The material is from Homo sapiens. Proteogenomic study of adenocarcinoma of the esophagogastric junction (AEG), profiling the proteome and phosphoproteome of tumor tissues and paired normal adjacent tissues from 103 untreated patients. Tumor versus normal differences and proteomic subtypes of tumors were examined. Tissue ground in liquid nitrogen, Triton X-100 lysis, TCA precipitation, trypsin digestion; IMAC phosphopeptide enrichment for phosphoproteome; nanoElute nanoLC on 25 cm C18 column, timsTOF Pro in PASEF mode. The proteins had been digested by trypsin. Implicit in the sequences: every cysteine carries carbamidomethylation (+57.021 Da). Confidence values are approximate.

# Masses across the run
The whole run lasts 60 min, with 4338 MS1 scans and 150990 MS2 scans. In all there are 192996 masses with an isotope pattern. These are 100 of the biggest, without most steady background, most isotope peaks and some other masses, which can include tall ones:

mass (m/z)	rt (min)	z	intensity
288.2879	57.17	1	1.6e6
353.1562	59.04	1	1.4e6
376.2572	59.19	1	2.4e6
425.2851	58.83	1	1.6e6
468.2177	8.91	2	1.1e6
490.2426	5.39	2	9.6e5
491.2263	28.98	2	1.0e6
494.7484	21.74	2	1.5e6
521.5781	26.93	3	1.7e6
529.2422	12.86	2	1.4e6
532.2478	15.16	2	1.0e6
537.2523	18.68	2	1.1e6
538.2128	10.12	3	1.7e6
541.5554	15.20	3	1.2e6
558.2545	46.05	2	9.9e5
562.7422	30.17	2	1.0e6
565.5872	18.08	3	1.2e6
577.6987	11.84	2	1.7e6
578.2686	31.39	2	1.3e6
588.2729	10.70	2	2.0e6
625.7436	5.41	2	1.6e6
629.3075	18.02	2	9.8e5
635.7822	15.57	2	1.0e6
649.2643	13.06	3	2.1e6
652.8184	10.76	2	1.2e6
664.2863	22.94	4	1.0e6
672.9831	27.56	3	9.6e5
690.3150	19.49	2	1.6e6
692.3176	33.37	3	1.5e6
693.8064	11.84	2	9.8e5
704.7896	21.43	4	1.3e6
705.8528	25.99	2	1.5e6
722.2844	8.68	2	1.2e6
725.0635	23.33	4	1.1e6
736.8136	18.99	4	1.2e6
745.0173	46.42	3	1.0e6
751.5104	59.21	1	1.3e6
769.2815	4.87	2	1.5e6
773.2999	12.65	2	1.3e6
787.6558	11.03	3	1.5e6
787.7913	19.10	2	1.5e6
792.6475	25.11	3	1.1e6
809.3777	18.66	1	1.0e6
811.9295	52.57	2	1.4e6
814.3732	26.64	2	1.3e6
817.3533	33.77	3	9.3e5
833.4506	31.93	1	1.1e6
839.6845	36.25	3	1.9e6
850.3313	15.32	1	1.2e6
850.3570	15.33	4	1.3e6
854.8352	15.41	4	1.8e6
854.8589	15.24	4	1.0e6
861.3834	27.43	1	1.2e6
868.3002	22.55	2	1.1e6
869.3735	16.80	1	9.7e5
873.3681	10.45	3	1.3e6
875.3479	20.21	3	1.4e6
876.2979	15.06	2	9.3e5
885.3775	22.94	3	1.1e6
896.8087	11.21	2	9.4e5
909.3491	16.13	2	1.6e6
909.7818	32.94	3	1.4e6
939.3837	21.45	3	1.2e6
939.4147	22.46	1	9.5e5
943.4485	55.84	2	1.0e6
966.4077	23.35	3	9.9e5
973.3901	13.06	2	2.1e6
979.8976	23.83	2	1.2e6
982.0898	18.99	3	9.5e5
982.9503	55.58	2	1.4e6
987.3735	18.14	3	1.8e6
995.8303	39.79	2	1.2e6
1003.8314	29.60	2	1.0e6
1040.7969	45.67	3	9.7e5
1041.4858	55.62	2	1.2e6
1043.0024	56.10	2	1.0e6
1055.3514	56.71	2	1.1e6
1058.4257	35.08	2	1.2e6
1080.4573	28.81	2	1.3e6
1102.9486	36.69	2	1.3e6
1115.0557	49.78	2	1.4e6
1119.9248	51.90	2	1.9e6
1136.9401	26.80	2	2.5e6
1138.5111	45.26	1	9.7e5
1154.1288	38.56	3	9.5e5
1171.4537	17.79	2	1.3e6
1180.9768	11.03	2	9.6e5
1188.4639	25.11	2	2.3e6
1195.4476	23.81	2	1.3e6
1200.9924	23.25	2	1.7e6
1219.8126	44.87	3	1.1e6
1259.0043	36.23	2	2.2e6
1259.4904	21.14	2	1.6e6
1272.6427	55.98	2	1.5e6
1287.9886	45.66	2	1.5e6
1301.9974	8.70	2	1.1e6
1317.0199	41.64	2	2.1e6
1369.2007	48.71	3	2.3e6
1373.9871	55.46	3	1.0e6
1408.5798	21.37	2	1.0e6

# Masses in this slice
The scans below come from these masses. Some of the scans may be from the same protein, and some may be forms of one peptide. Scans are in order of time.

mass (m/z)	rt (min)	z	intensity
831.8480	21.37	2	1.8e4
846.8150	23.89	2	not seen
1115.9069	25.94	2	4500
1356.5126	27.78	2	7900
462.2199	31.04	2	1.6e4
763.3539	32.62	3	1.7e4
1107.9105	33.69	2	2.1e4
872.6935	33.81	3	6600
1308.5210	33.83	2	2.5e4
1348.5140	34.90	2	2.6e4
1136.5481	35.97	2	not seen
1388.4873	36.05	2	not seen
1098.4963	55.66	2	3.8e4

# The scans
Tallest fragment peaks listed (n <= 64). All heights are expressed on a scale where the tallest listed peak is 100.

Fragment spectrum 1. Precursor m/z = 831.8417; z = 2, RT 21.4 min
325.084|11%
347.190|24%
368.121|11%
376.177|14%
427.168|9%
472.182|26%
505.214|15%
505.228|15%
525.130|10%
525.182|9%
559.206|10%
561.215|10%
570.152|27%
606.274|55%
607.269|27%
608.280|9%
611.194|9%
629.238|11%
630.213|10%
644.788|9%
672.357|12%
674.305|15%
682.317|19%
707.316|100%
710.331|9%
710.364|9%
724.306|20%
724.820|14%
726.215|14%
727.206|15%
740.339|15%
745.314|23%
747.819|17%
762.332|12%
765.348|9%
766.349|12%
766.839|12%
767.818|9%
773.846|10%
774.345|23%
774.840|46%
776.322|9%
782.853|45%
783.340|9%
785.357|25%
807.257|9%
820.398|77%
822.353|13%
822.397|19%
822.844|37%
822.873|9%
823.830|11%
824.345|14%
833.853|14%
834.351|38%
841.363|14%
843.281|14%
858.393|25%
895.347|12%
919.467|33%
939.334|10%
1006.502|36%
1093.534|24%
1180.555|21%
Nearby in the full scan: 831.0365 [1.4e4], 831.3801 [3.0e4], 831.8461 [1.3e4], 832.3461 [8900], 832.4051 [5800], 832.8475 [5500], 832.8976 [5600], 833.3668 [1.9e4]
Sequences that fit:
1) SNS[Phospho]NSSSVITTEDNK | 70%
2) S[Phospho]NSNSSSVITTEDNK | 25%
Positional isomers that this scan does not fully resolve.
From: Filamin A-interacting protein 1-like (FILIP1L, Q4L180)
Annotation (best match):
376.177: y3
472.182: b5-98
505.228: y4
559.206: b6-98
570.152: b5
606.274: y5
682.317: y13-98^2
707.316: y6
726.215: b7-18
745.314: b8-98
782.853: p-98^2
820.398: y7
822.844: p-18^2
843.281: b8
858.393: b9-98
919.467: y8
939.334: b9-17
1006.502: y9
1093.534: y10
1180.555: y11

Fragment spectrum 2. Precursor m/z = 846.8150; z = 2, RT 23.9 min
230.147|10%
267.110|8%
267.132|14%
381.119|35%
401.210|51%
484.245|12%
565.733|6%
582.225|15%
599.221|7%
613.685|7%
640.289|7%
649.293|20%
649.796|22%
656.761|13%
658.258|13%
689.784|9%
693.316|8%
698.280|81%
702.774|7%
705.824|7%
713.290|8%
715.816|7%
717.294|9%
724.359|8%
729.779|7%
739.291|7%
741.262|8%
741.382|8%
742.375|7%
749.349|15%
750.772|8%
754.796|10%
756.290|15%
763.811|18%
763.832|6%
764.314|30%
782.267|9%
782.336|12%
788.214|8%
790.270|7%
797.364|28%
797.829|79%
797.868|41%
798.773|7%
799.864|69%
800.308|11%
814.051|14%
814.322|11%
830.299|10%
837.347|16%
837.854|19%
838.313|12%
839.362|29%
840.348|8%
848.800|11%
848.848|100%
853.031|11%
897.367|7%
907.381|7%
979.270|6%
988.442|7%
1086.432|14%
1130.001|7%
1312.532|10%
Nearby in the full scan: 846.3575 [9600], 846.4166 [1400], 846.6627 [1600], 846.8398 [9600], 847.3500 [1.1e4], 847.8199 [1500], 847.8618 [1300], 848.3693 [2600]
Sequences that fit:
1) AQT[Phospho]PESCGSLT[Phospho]PER | 99%
From: Filamin A-interacting protein 1-like (FILIP1L, Q4L180)
Annotation:
381.119: b3
401.210: y3
484.245: y4-98
582.225: y4
599.221: y10-18^2
656.761: y11^2
698.280: y12-98^2
741.382: y7-98
756.290: b7-98
782.336: y6
797.829: p-98^2
838.313: p-17^2
839.362: y7
988.442: y9-98
1086.432: y9
1312.532: y11

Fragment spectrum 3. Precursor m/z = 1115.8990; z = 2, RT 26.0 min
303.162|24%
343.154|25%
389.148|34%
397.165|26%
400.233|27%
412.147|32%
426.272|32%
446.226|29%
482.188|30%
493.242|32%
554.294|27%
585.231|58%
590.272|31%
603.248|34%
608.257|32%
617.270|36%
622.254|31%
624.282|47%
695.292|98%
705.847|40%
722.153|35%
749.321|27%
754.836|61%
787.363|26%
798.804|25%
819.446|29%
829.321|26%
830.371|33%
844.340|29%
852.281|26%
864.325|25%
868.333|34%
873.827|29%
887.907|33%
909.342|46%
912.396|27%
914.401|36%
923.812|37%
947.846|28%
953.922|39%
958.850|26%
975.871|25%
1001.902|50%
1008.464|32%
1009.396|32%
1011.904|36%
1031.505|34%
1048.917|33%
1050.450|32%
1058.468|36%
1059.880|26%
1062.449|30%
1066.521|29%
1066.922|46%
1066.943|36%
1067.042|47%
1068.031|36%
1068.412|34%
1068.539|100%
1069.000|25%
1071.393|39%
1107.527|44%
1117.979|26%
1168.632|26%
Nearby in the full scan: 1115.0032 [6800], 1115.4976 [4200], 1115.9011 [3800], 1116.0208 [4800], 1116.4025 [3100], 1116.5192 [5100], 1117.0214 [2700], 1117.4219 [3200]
Sequences that fit:
1) ESVASM[Oxidation]GADS[Phospho]GDDFASDGSSSR | 75%
2) ESVASM[Oxidation]GADSGDDFAS[Phospho]DGSSSR | 10%
3) ESVAS[Phospho]M[Oxidation]GADSGDDFASDGSSSR | 5%
Positional isomers that this scan does not fully resolve.
From: Golgin subfamily A member 1 (GOLGA1, Q92805)
Annotation (best match):
493.242: y5
603.248: b6-18
608.257: y6
695.292: y7
749.321: b8
864.325: b9
873.827: y18-98^2
909.342: y19-98^2
1066.922: p-98^2

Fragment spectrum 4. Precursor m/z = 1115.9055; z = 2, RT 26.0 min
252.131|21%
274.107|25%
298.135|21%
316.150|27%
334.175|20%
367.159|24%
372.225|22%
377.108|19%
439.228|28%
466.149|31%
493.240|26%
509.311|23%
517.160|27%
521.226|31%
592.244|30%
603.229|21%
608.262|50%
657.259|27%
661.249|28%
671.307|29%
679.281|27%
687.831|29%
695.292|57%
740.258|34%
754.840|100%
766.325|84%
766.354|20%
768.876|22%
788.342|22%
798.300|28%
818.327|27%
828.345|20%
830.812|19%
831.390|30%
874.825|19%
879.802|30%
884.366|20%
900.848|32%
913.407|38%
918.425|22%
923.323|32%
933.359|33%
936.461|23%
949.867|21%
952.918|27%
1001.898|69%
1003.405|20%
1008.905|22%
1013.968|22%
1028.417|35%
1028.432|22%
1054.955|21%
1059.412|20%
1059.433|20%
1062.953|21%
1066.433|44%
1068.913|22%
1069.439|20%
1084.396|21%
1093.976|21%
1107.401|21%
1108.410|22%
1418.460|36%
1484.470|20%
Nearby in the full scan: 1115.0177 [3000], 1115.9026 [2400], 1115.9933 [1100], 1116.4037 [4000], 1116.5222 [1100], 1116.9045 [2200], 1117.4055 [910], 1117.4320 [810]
Sequences that fit:
1) ESVASM[Oxidation]GADS[Phospho]GDDFASDGSSSR | 80%
2) ESVAS[Phospho]M[Oxidation]GADSGDDFASDGSSSR | 10%
Positional isomers that this scan does not fully resolve.
From: Golgin subfamily A member 1 (GOLGA1, Q92805)
Annotation (best match):
298.135: b3-18
316.150: b3
493.240: y5
608.262: y6
695.292: y7
766.325: y8
913.407: y9
933.359: b10-98
1028.432: y10
1107.401: p-17^2

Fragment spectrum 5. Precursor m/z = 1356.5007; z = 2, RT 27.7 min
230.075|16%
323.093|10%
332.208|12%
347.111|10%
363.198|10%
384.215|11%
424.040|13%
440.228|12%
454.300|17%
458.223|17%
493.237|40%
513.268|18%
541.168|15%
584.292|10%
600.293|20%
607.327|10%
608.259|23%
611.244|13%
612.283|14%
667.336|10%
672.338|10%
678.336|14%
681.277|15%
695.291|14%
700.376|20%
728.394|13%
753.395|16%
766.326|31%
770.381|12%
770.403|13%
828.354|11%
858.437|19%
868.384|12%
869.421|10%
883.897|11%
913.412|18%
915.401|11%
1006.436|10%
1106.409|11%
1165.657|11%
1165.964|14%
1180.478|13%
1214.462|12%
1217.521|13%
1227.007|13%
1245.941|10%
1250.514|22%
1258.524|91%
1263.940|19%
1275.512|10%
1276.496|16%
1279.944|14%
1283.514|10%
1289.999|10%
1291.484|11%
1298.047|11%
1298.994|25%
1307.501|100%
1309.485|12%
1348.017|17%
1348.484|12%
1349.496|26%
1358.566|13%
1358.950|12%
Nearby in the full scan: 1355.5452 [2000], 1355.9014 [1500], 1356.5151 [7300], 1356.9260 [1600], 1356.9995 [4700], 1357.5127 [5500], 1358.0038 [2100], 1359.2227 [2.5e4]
Sequences that fit:
1) SVS[Phospho]KESVAS[Phospho]M[Oxidation]GADSGDDFASDGSSSR | 30%
2) S[Phospho]VSKESVAS[Phospho]M[Oxidation]GADSGDDFASDGSSSR | 15%
3) SVS[Phospho]KESVASM[Oxidation]GADS[Phospho]GDDFASDGSSSR | 15%
4) S[Phospho]VSKESVASM[Oxidation]GADS[Phospho]GDDFASDGSSSR | 15%
5) anything else | 25%
Positional isomers that this scan does not fully resolve.
From: Golgin subfamily A member 1 (GOLGA1, Q92805), if the peptide is right
Annotation (best match):
493.237: y5
513.268: b5-98
600.293: b6-98
608.259: y6
611.244: b5
695.291: y7
766.326: y8
770.403: b8-98
868.384: b8
913.412: y9
1214.462: y24-98^2
1307.501: p-98^2
1348.017: p-17^2

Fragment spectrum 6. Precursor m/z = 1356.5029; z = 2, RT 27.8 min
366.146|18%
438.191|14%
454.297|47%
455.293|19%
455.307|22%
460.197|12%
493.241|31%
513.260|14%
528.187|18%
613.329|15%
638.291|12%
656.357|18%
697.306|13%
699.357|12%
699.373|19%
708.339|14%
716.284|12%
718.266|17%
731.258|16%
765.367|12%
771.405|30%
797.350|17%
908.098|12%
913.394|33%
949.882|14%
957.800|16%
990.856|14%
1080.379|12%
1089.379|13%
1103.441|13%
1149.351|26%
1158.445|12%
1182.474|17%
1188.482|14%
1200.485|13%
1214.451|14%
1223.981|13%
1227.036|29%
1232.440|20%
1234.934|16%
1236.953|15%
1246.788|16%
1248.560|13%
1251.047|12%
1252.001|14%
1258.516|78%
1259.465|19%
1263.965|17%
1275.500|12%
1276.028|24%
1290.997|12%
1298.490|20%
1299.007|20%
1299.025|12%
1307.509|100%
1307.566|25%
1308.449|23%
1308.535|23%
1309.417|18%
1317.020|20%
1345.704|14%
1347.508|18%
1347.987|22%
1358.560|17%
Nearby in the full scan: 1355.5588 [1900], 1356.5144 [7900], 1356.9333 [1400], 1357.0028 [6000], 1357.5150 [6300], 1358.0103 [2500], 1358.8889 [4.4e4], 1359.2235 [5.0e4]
Sequences that fit:
1) S[Phospho]VSKESVASM[Oxidation]GADS[Phospho]GDDFASDGSSSR | 25%
2) S[Phospho]VSKESVAS[Phospho]M[Oxidation]GADSGDDFASDGSSSR | 20%
3) anything else | 55%
Positional isomers that this scan does not fully resolve.
From: Golgin subfamily A member 1 (GOLGA1, Q92805), if the peptide is right
Annotation (best match):
493.241: y5
513.260: b5-98
699.373: b7-98
797.350: b7
913.394: y9
1182.474: y12-18
1200.485: y12
1214.451: y24-18^2
1307.509: p-98^2
1347.508: p-18^2
1347.987: p-17^2

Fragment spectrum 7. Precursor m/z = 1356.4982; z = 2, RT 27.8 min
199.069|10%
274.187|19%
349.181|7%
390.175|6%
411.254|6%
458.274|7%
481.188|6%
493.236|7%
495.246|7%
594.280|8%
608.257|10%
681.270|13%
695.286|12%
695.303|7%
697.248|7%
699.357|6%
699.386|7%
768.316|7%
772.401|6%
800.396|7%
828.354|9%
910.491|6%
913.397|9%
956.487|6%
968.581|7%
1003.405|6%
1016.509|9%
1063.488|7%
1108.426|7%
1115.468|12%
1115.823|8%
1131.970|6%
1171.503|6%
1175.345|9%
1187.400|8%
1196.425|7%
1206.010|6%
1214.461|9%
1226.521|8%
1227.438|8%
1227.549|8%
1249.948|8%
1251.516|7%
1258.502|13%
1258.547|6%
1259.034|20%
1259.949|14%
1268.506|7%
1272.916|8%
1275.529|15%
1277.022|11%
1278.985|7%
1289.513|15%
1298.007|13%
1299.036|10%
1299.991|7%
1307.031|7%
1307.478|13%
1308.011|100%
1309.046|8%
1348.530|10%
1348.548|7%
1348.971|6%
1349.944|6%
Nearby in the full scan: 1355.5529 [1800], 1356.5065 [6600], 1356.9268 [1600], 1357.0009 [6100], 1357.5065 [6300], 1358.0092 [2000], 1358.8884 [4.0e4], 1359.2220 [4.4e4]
Sequences that fit:
1) S[Phospho]VSKESVAS[Phospho]M[Oxidation]GADSGDDFASDGSSSR | 15%
2) S[Phospho]VSKESVASM[Oxidation]GADS[Phospho]GDDFASDGSSSR | 10%
3) SVS[Phospho]KESVAS[Phospho]M[Oxidation]GADSGDDFASDGSSSR | 10%
4) SVSKES[Phospho]VAS[Phospho]M[Oxidation]GADSGDDFASDGSSSR | 5%
5) anything else | 60%
Positional isomers that this scan does not fully resolve.
From: Golgin subfamily A member 1 (GOLGA1, Q92805), if the peptide is right
Annotation (best match):
349.181: y3
493.236: y5
608.257: y6
695.303: y7
699.357: b7-98
913.397: y9
1214.461: y24-18^2

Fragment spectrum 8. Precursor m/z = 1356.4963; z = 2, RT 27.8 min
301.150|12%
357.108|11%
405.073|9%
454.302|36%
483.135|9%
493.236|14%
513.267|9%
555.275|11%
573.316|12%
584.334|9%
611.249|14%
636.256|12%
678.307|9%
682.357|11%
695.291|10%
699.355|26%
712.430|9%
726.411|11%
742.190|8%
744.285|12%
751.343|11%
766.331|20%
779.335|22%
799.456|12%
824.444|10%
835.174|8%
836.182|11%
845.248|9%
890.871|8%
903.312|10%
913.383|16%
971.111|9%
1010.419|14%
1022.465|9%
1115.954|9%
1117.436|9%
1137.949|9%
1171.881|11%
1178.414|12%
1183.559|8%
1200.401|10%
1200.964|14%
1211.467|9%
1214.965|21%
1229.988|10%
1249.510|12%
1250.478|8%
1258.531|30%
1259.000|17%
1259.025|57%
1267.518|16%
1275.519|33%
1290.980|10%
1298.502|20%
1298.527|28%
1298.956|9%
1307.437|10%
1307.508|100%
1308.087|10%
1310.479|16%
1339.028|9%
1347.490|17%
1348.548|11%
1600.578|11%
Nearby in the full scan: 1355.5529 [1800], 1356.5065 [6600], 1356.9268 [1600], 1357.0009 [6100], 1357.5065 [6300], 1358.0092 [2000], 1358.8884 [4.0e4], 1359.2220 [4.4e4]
Sequences that fit:
1) S[Phospho]VSKESVAS[Phospho]M[Oxidation]GADSGDDFASDGSSSR | 35%
2) S[Phospho]VSKES[Phospho]VASM[Oxidation]GADSGDDFASDGSSSR | 20%
3) SVS[Phospho]KESVAS[Phospho]M[Oxidation]GADSGDDFASDGSSSR | 15%
4) S[Phospho]VSKESVASM[Oxidation]GADS[Phospho]GDDFASDGSSSR | 10%
5) anything else | 20%
Positional isomers that this scan does not fully resolve.
From: Golgin subfamily A member 1 (GOLGA1, Q92805), if the peptide is right
Annotation (best match):
493.236: y5
513.267: b5-98
611.249: b5
695.291: y7
699.355: b7-98
766.331: y8
779.335: b7-18
913.383: y9
1010.419: y10-18
1214.965: y24-17^2
1307.508: p-98^2
1310.479: b12
1347.490: p-18^2

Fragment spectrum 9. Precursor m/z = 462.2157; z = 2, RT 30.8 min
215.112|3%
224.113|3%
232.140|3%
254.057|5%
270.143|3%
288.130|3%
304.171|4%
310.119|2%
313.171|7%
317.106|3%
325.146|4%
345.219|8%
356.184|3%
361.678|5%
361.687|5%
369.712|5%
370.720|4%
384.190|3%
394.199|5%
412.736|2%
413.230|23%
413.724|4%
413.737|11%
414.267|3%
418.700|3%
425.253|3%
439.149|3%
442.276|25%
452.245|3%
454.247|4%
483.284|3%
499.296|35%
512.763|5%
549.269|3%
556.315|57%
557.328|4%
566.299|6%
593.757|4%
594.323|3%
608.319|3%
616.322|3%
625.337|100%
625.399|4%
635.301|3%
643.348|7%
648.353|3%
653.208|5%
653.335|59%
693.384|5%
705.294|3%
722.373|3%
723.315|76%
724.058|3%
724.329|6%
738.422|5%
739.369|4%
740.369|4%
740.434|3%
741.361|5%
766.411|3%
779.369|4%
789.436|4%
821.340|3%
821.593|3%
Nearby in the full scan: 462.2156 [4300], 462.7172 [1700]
Sequences that fit:
1) SLS[Phospho]GGPLGR | 99%
From: Transmembrane protein 151A (TMEM151A, Q8N4L1)
Annotation:
215.112: y2-17
232.140: y2
270.143: b3-98
313.171: y7-98^2
345.219: y3
369.712: y8-98^2
384.190: b5-98
413.230: p-98^2
418.700: y8^2
425.253: y4-17
442.276: y4
499.296: y5
556.315: y6
594.323: b7-98
625.337: y7-98
705.294: y7-18
723.315: y7
738.422: y8-98

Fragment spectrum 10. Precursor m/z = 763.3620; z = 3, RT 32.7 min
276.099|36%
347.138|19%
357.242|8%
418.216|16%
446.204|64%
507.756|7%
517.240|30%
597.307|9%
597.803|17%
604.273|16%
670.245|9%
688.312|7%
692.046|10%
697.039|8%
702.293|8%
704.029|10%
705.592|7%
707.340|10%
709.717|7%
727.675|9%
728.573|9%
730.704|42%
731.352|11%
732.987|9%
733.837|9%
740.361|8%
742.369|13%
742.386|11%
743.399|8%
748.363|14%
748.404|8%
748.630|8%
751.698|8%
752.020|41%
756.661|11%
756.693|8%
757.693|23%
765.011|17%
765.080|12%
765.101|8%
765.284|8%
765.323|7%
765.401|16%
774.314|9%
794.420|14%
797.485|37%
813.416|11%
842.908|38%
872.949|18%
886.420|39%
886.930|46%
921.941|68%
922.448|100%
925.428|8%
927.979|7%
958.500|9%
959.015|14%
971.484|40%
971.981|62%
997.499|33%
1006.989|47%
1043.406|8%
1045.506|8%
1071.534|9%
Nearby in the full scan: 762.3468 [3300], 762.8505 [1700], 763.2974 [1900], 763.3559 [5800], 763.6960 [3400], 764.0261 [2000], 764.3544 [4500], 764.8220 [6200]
Sequences that fit:
1) M[Oxidation]QAVASPVRPAS[Phospho]PSAPLQDNR | 90%
From: Filamin A-interacting protein 1-like (FILIP1L, Q4L180)
Annotation:
276.099: b2
347.138: b3
446.204: b4
517.240: b5
597.307: b12-98^2
604.273: b6
688.312: PVRPAS[Phospho] internal
730.704: p-98^3
742.386: y6
757.693: p-17^3
813.416: y7
842.908: y15^2
872.949: y17-98^2
886.420: y16^2
921.941: y17^2
922.448: y17^2 M+1
971.484: y18^2
971.981: y18^2 M+1
997.499: y9
1006.989: y19^2

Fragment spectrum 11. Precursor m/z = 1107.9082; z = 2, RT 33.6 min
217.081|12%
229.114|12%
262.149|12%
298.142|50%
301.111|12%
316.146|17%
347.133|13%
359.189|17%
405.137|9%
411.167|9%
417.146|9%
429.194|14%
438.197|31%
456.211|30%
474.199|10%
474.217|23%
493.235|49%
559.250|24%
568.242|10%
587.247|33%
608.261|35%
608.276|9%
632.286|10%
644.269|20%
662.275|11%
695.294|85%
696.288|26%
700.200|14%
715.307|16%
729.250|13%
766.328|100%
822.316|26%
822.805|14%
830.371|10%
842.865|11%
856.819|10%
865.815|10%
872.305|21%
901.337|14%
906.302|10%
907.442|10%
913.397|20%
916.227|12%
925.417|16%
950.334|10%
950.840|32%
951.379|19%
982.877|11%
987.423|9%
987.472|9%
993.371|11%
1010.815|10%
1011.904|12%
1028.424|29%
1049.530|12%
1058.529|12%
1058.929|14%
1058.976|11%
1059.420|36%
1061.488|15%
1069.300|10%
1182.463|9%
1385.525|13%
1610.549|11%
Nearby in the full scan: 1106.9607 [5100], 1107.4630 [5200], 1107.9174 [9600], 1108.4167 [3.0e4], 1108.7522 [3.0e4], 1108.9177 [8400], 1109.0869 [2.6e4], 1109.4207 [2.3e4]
Sequences that fit:
1) ESVASMGADS[Phospho]GDDFASDGSSSR | 99%
From: Golgin subfamily A member 1 (GOLGA1, Q92805)
Annotation:
217.081: b2
262.149: y2
298.142: b3-18
316.146: b3
456.211: b5-18
474.217: b5
493.235: y5
587.247: b6-18
608.261: y6
644.269: b7-18
662.275: b7
695.294: y7
715.307: b8-18
766.328: y8
822.316: y17-98^2
901.337: y19-98^2
906.302: y18-17^2
913.397: y9
950.334: y19^2
1028.424: y10
1182.463: y12-18
1610.549: y16

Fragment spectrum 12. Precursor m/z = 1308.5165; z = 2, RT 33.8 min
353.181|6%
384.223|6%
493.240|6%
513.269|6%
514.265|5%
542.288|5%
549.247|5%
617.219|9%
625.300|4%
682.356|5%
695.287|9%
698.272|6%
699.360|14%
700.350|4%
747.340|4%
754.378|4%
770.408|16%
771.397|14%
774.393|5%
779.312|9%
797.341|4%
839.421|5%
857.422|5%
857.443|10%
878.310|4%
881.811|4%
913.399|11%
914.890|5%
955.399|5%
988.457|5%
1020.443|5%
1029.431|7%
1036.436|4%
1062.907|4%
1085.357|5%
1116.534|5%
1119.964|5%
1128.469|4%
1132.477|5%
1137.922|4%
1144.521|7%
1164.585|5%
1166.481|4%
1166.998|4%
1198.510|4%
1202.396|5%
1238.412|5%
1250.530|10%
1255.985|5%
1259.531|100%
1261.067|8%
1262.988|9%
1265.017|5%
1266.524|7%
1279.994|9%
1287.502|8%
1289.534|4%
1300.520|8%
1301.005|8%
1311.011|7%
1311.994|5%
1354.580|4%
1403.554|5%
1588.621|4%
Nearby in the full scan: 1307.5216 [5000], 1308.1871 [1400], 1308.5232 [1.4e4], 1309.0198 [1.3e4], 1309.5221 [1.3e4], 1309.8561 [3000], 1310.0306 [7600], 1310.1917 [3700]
Compared with scan 11, this peptide measures about 401.22 Da heavier. Shared peaks include that scan's y5, y7 and y9.
Sequences that fit:
1) SVS[Phospho]KESVASMGADSGDDFASDGSSSR | 55%
2) SVSKES[Phospho]VASMGADSGDDFASDGSSSR | 25%
3) S[Phospho]VSKESVASMGADSGDDFASDGSSSR | 15%
Positional isomers that this scan does not fully resolve.
From: Golgin subfamily A member 1 (GOLGA1, Q92805)
Annotation (best match):
384.223: b4-98
493.240: y5
513.269: b5-98
695.287: y7
698.272: b6
699.360: b7-98
770.408: b8-98
797.341: b7
857.443: b9-98
913.399: y9
955.399: b9
988.457: b10-98
1116.534: b12-98
1166.481: y24-98^2
1255.985: y25-18^2
1259.531: p-98^2
1265.017: y25^2
1287.502: y13
1588.621: b16

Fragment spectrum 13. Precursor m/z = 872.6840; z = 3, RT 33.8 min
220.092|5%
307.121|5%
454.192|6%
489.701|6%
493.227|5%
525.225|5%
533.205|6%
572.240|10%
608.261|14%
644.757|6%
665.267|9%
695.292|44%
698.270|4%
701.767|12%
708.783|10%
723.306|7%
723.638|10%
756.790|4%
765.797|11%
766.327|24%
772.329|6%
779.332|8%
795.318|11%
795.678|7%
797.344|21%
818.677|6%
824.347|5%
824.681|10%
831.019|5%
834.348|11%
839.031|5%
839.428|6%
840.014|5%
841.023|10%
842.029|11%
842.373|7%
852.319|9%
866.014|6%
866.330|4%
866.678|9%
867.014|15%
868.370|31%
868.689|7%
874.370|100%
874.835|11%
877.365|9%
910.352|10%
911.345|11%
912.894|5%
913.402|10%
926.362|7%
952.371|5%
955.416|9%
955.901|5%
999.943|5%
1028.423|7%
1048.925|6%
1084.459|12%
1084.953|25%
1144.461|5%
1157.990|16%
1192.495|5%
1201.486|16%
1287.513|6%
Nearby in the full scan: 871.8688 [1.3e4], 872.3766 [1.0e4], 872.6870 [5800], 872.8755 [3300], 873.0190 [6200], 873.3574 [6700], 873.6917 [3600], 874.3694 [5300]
Against scan 11, the neutral mass is about 401.23 Da heavier. Recurring here: that scan's y5, y6, y7, y8, y9 and y10.
Sequences that fit:
1) SVS[Phospho]KESVASMGADSGDDFASDGSSSR | 65%
2) S[Phospho]VSKESVASMGADSGDDFASDGSSSR | 25%
3) SVSKES[Phospho]VASMGADSGDDFASDGSSSR | 5%
Positional isomers that this scan does not fully resolve.
From: Golgin subfamily A member 1 (GOLGA1, Q92805)
Annotation (best match):
493.227: y5
572.240: b11^2
608.261: y6
665.267: b13^2
695.292: y7
698.270: b6
701.767: y14^2
708.783: b14^2
756.790: y16-18^2
765.797: y16^2
766.327: y8
779.332: b7-18
797.344: b7
840.014: p-98^3
852.319: b17^2
866.330: y18-17^2
866.678: p-18^3
867.014: p-17^3
868.370: b8
874.835: y18^2
910.352: y19^2
913.402: y9
952.371: b19-18^2
955.416: b9
955.901: b20-98^2
1028.423: y10
1287.513: y13

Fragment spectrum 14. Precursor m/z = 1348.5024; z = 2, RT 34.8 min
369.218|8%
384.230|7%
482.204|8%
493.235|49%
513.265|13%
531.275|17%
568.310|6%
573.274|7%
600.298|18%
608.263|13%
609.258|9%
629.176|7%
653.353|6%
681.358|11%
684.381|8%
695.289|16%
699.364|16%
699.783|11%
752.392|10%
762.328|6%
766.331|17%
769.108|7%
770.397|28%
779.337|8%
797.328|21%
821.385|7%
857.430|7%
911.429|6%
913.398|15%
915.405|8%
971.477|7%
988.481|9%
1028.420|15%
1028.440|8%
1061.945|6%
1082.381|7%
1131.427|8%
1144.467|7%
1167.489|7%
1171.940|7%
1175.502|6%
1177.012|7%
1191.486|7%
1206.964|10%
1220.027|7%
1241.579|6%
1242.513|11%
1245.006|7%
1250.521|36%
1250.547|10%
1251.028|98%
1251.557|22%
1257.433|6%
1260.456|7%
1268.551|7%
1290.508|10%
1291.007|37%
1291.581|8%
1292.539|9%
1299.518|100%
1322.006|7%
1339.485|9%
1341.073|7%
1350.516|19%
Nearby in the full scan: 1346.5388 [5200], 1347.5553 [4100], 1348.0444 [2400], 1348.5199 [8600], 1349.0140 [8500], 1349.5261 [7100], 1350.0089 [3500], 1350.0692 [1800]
Compared with scan 11, the neutral mass is about 481.19 Da heavier. The peaks in common include that scan's y5, y6, y7, y8, y9 and y10. Moved by the same mass: scan 11's b3 to 797.328 (b7 here).
Sequences that fit:
1) SVSKES[Phospho]VASMGADS[Phospho]GDDFASDGSSSR | 55%
2) S[Phospho]VSKESVASMGADS[Phospho]GDDFASDGSSSR | 20%
3) SVS[Phospho]KESVASMGADS[Phospho]GDDFASDGSSSR | 10%
4) SVSKESVAS[Phospho]MGADS[Phospho]GDDFASDGSSSR | 10%
Positional isomers that this scan does not fully resolve.
From: Golgin subfamily A member 1 (GOLGA1, Q92805)
Annotation (best match):
493.235: y5
513.265: b5-18
531.275: b5
600.298: b6-98
608.263: y6
695.289: y7
699.364: b7-98
699.783: b14-98^2
766.331: y8
770.397: b8-98
779.337: b7-18
797.328: b7
857.430: b9-98
913.398: y9
988.481: b10-98
1028.420: y10
1299.518: p-98^2
1339.485: p-18^2

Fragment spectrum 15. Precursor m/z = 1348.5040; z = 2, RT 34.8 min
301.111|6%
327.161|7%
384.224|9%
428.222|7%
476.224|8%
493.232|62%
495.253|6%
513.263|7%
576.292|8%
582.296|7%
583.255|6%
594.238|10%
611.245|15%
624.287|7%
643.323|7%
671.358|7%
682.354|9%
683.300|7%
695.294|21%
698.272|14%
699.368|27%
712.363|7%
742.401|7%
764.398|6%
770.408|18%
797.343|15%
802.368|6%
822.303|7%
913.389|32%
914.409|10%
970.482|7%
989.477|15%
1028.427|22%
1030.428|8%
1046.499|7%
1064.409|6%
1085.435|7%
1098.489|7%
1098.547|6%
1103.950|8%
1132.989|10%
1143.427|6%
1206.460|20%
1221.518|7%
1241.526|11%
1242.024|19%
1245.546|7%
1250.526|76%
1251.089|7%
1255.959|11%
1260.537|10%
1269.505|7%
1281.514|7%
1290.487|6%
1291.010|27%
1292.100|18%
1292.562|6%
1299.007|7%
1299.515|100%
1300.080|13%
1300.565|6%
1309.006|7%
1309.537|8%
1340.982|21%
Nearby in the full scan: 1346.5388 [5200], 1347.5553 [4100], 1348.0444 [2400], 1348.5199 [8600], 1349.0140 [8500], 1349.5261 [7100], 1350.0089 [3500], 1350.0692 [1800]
Sequences that fit:
1) SVS[Phospho]KESVASMGADS[Phospho]GDDFASDGSSSR | 40%
2) SVS[Phospho]KESVAS[Phospho]MGADSGDDFASDGSSSR | 20%
3) S[Phospho]VSKESVASMGADS[Phospho]GDDFASDGSSSR | 20%
4) S[Phospho]VSKESVAS[Phospho]MGADSGDDFASDGSSSR | 5%
5) anything else | 15%
Positional isomers that this scan does not fully resolve.
From: Golgin subfamily A member 1 (GOLGA1, Q92805)
Annotation (best match):
384.224: b4-98
493.232: y5
513.263: b5-98
611.245: b5
695.294: y7
698.272: b6
699.368: b7-98
770.408: b8-98
797.343: b7
822.303: y17-98^2
913.389: y9
1028.427: y10
1206.460: y24-98^2
1269.505: y13-98
1299.515: p-98^2

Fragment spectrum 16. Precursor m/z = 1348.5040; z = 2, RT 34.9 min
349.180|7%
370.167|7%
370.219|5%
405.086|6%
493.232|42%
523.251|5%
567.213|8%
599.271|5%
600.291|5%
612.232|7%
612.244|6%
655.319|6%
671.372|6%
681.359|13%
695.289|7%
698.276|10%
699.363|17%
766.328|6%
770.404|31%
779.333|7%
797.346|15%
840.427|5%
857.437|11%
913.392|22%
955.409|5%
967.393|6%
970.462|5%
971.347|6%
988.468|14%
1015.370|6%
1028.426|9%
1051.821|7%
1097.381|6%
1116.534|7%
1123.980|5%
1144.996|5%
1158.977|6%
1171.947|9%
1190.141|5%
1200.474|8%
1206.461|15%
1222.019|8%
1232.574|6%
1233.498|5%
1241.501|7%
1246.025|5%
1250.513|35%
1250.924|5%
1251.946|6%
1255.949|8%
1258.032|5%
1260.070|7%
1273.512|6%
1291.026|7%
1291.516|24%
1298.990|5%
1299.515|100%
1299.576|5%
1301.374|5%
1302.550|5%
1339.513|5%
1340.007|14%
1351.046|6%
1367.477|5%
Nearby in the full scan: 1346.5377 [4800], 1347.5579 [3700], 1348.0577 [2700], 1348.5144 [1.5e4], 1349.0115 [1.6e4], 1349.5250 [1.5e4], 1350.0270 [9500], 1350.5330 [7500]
Against scan 11, the neutral mass is about 481.19 Da heavier. Recurring here: scan 11's y5, y7, y8, y9 and y10. Moved by the same mass: scan 11's b2 to 698.276 (b6 here), b3 to 797.346 (b7 here), b5 to 955.409 (b9 here).
Sequences that fit:
1) SVS[Phospho]KESVASMGADS[Phospho]GDDFASDGSSSR | 75%
2) S[Phospho]VSKESVASMGADS[Phospho]GDDFASDGSSSR | 10%
3) SVSKES[Phospho]VASMGADS[Phospho]GDDFASDGSSSR | 10%
Positional isomers that this scan does not fully resolve.
From: Golgin subfamily A member 1 (GOLGA1, Q92805)
Annotation (best match):
349.180: y3
493.232: y5
600.291: b6-98
695.289: y7
698.276: b6
699.363: b7-98
766.328: y8
770.404: b8-98
779.333: b7-18
797.346: b7
857.437: b9-98
913.392: y9
955.409: b9
988.468: b10-98
1028.426: y10
1116.534: b12-98
1171.947: y23^2
1200.474: y12
1206.461: y24-98^2
1299.515: p-98^2
1339.513: p-18^2
1340.007: p-17^2
1367.477: y13

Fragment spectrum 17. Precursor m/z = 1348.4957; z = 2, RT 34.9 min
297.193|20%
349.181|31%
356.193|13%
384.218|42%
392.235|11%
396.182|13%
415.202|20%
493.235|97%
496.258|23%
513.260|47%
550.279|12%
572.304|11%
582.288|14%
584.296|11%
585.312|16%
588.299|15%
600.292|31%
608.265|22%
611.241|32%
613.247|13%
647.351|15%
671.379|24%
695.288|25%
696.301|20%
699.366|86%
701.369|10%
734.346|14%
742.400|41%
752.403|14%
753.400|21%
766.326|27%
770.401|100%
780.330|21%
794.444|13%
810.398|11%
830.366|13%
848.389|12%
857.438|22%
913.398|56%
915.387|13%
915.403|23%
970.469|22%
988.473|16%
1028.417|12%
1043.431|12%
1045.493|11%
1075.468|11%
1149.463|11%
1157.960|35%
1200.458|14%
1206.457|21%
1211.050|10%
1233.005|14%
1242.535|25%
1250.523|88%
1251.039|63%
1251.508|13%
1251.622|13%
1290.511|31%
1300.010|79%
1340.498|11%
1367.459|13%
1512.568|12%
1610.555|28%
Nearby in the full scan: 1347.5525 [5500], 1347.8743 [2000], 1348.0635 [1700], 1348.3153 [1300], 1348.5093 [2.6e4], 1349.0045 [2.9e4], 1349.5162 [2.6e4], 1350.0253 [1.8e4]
Against scan 11, the neutral mass is about 481.17 Da heavier. Recurring here: scan 11's y5, y6, y7, y8, y9, y10 and y16.
Sequences that fit:
1) SVS[Phospho]KESVASMGADS[Phospho]GDDFASDGSSSR | 50%
2) S[Phospho]VSKESVASMGADS[Phospho]GDDFASDGSSSR | 40%
3) SVSKES[Phospho]VASMGADS[Phospho]GDDFASDGSSSR | 5%
Positional isomers that this scan does not fully resolve.
From: Golgin subfamily A member 1 (GOLGA1, Q92805)
Annotation (best match):
349.181: y3
384.218: b4-98
493.235: y5
513.260: b5-98
600.292: b6-98
608.265: y6
611.241: b5
695.288: y7
699.366: b7-98
766.326: y8
770.401: b8-98
780.330: b7-17
857.438: b9-98
913.398: y9
988.473: b10-98
1028.417: y10
1045.493: b11-98
1200.458: y12
1206.457: y24-98^2
1367.459: y13
1512.568: y16-98
1610.555: y16

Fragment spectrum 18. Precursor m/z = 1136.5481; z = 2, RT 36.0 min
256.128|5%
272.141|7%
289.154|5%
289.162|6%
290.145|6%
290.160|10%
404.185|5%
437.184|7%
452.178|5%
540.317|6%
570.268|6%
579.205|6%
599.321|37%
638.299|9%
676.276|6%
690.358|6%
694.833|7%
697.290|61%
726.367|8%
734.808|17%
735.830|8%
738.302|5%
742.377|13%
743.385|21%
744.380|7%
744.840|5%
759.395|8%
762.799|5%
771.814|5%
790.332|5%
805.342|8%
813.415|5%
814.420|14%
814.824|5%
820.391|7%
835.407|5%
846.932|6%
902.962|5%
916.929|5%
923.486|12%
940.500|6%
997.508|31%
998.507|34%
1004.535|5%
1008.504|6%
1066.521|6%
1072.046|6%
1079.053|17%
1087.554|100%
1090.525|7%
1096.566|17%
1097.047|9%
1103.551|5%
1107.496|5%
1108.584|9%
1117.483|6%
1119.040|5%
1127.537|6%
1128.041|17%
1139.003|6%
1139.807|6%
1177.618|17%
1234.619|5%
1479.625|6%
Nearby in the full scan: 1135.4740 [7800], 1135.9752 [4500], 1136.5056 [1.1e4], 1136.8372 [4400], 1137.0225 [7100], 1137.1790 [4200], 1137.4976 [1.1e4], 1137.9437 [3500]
Compared with scan 10, this peptide measures about 15.98 Da lighter. The peaks in common include that scan's y6, y7 and y9.
Sequences that fit:
1) MQAVASPVRPAS[Phospho]PSAPLQDNR | 90%
From: Filamin A-interacting protein 1-like (FILIP1L, Q4L180)
Annotation:
256.128: ASP internal
272.141: y2-17
289.162: y2
404.185: y3
570.268: b6-18
638.299: b12^2
735.830: y13-18^2
742.377: y6
744.840: y13^2
813.415: y7
923.486: b9-17
940.500: b9
997.508: y9
998.507: y9 M+1
1066.521: y10-98
1087.554: p-98^2
1108.584: b11
1127.537: p-18^2
1128.041: p-17^2
1177.618: b12-98
1234.619: y12-98

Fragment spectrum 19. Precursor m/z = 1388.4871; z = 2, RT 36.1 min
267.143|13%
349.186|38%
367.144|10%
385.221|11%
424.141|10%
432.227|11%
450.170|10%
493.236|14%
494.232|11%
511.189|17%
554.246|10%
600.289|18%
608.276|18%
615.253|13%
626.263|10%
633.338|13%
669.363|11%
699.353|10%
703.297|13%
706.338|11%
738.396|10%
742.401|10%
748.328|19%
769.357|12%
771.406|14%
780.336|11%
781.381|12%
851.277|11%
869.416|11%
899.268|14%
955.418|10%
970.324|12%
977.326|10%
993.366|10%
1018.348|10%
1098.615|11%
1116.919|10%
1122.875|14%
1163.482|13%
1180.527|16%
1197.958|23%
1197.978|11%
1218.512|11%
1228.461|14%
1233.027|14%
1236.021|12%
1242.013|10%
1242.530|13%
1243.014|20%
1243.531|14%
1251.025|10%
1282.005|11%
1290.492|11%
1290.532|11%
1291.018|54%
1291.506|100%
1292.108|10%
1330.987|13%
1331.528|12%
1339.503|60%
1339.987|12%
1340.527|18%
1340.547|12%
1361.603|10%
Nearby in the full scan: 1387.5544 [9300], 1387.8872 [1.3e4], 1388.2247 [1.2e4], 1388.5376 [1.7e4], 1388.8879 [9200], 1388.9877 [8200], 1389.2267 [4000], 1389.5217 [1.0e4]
Sequences that fit:
1) S[Phospho]VSKESVASMGADS[Phospho]GDDFAS[Phospho]DGSSSR | 45%
2) anything else | 55%
From: Golgin subfamily A member 1 (GOLGA1, Q92805), if the peptide is right
Annotation:
349.186: y3
493.236: y5
600.289: b6-98
748.328: y8-98
955.418: b9
993.366: y9
1339.503: p-98^2

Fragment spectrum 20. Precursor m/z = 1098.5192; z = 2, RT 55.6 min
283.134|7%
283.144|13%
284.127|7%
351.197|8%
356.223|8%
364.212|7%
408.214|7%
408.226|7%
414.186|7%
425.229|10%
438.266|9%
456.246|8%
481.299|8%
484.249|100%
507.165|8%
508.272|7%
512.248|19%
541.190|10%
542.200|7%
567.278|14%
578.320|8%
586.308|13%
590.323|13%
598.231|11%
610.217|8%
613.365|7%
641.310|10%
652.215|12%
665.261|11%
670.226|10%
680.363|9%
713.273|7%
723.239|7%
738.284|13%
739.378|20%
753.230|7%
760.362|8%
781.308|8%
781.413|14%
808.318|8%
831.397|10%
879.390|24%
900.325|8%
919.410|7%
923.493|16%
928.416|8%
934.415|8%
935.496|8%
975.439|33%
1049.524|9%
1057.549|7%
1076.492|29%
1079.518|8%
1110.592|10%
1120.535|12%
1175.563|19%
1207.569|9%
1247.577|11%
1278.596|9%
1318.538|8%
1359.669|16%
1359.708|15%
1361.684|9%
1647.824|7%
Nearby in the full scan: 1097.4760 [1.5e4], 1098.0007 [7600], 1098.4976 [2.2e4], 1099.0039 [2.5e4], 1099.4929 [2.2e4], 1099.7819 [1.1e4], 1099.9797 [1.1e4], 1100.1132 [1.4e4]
Sequences that fit:
1) TMS[Phospho]PIQVLAVTGSASSPEQGR | 55%
2) T[Phospho]MSPIQVLAVTGSASSPEQGR | 30%
Positional isomers that this scan does not fully resolve.
From: Filamin A-interacting protein 1-like (FILIP1L, Q4L180)
Annotation (best match):
438.266: PIQV internal
512.248: b5-98
610.217: b5
738.284: b6
739.378: b7-98
760.362: y7
831.397: y8
923.493: b9-98
975.439: y10
1049.524: p-98^2
1076.492: y11
1120.535: b10
1175.563: y12
1278.596: b12
1359.669: y14

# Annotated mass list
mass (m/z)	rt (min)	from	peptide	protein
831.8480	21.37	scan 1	SNS[Phospho]NSSSVITTEDNK (site uncertain)	FILIP1L
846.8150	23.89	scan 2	AQT[Phospho]PESCGSLT[Phospho]PER	FILIP1L
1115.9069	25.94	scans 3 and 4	ESVASM[Oxidation]GADS[Phospho]GDDFASDGSSSR (site uncertain)	GOLGA1
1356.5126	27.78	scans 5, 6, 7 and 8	S[Phospho]VSKESVAS[Phospho]M[Oxidation]GADSGDDFASDGSSSR (only a guess)	GOLGA1, if the peptide is right
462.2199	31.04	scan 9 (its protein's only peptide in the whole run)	SLS[Phospho]GGPLGR	TMEM151A (rests on one peptide)
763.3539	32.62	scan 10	M[Oxidation]QAVASPVRPAS[Phospho]PSAPLQDNR	FILIP1L
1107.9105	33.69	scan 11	ESVASMGADS[Phospho]GDDFASDGSSSR	GOLGA1
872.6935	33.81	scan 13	SVS[Phospho]KESVASMGADSGDDFASDGSSSR (site uncertain)	GOLGA1
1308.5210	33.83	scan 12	SVS[Phospho]KESVASMGADSGDDFASDGSSSR (site uncertain)	GOLGA1
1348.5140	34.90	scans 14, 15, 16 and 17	SVS[Phospho]KESVASMGADS[Phospho]GDDFASDGSSSR (site uncertain)	GOLGA1
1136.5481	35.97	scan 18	MQAVASPVRPAS[Phospho]PSAPLQDNR	FILIP1L
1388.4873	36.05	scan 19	S[Phospho]VSKESVASMGADS[Phospho]GDDFAS[Phospho]DGSSSR (only a guess)	GOLGA1, if the peptide is right
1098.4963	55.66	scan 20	TMS[Phospho]PIQVLAVTGSASSPEQGR (site uncertain)	FILIP1L

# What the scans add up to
- Scans 1, 2, 10, 18 and 20: 4 peptides of Filamin A-interacting protein 1-like (FILIP1L, Q4L180). These scans cover residues 984-1018, 1047-1061 and 1071-1091 of its 1135 residues.
- Scans 3, 4, 11, 12, 13, 14, 15, 16 and 17: 2 peptides of Golgin subfamily A member 1 (GOLGA1, Q92805). These scans cover residues 28-53 of its 767 residues. Scans 5, 6, 7, 8 and 19 may belong here too.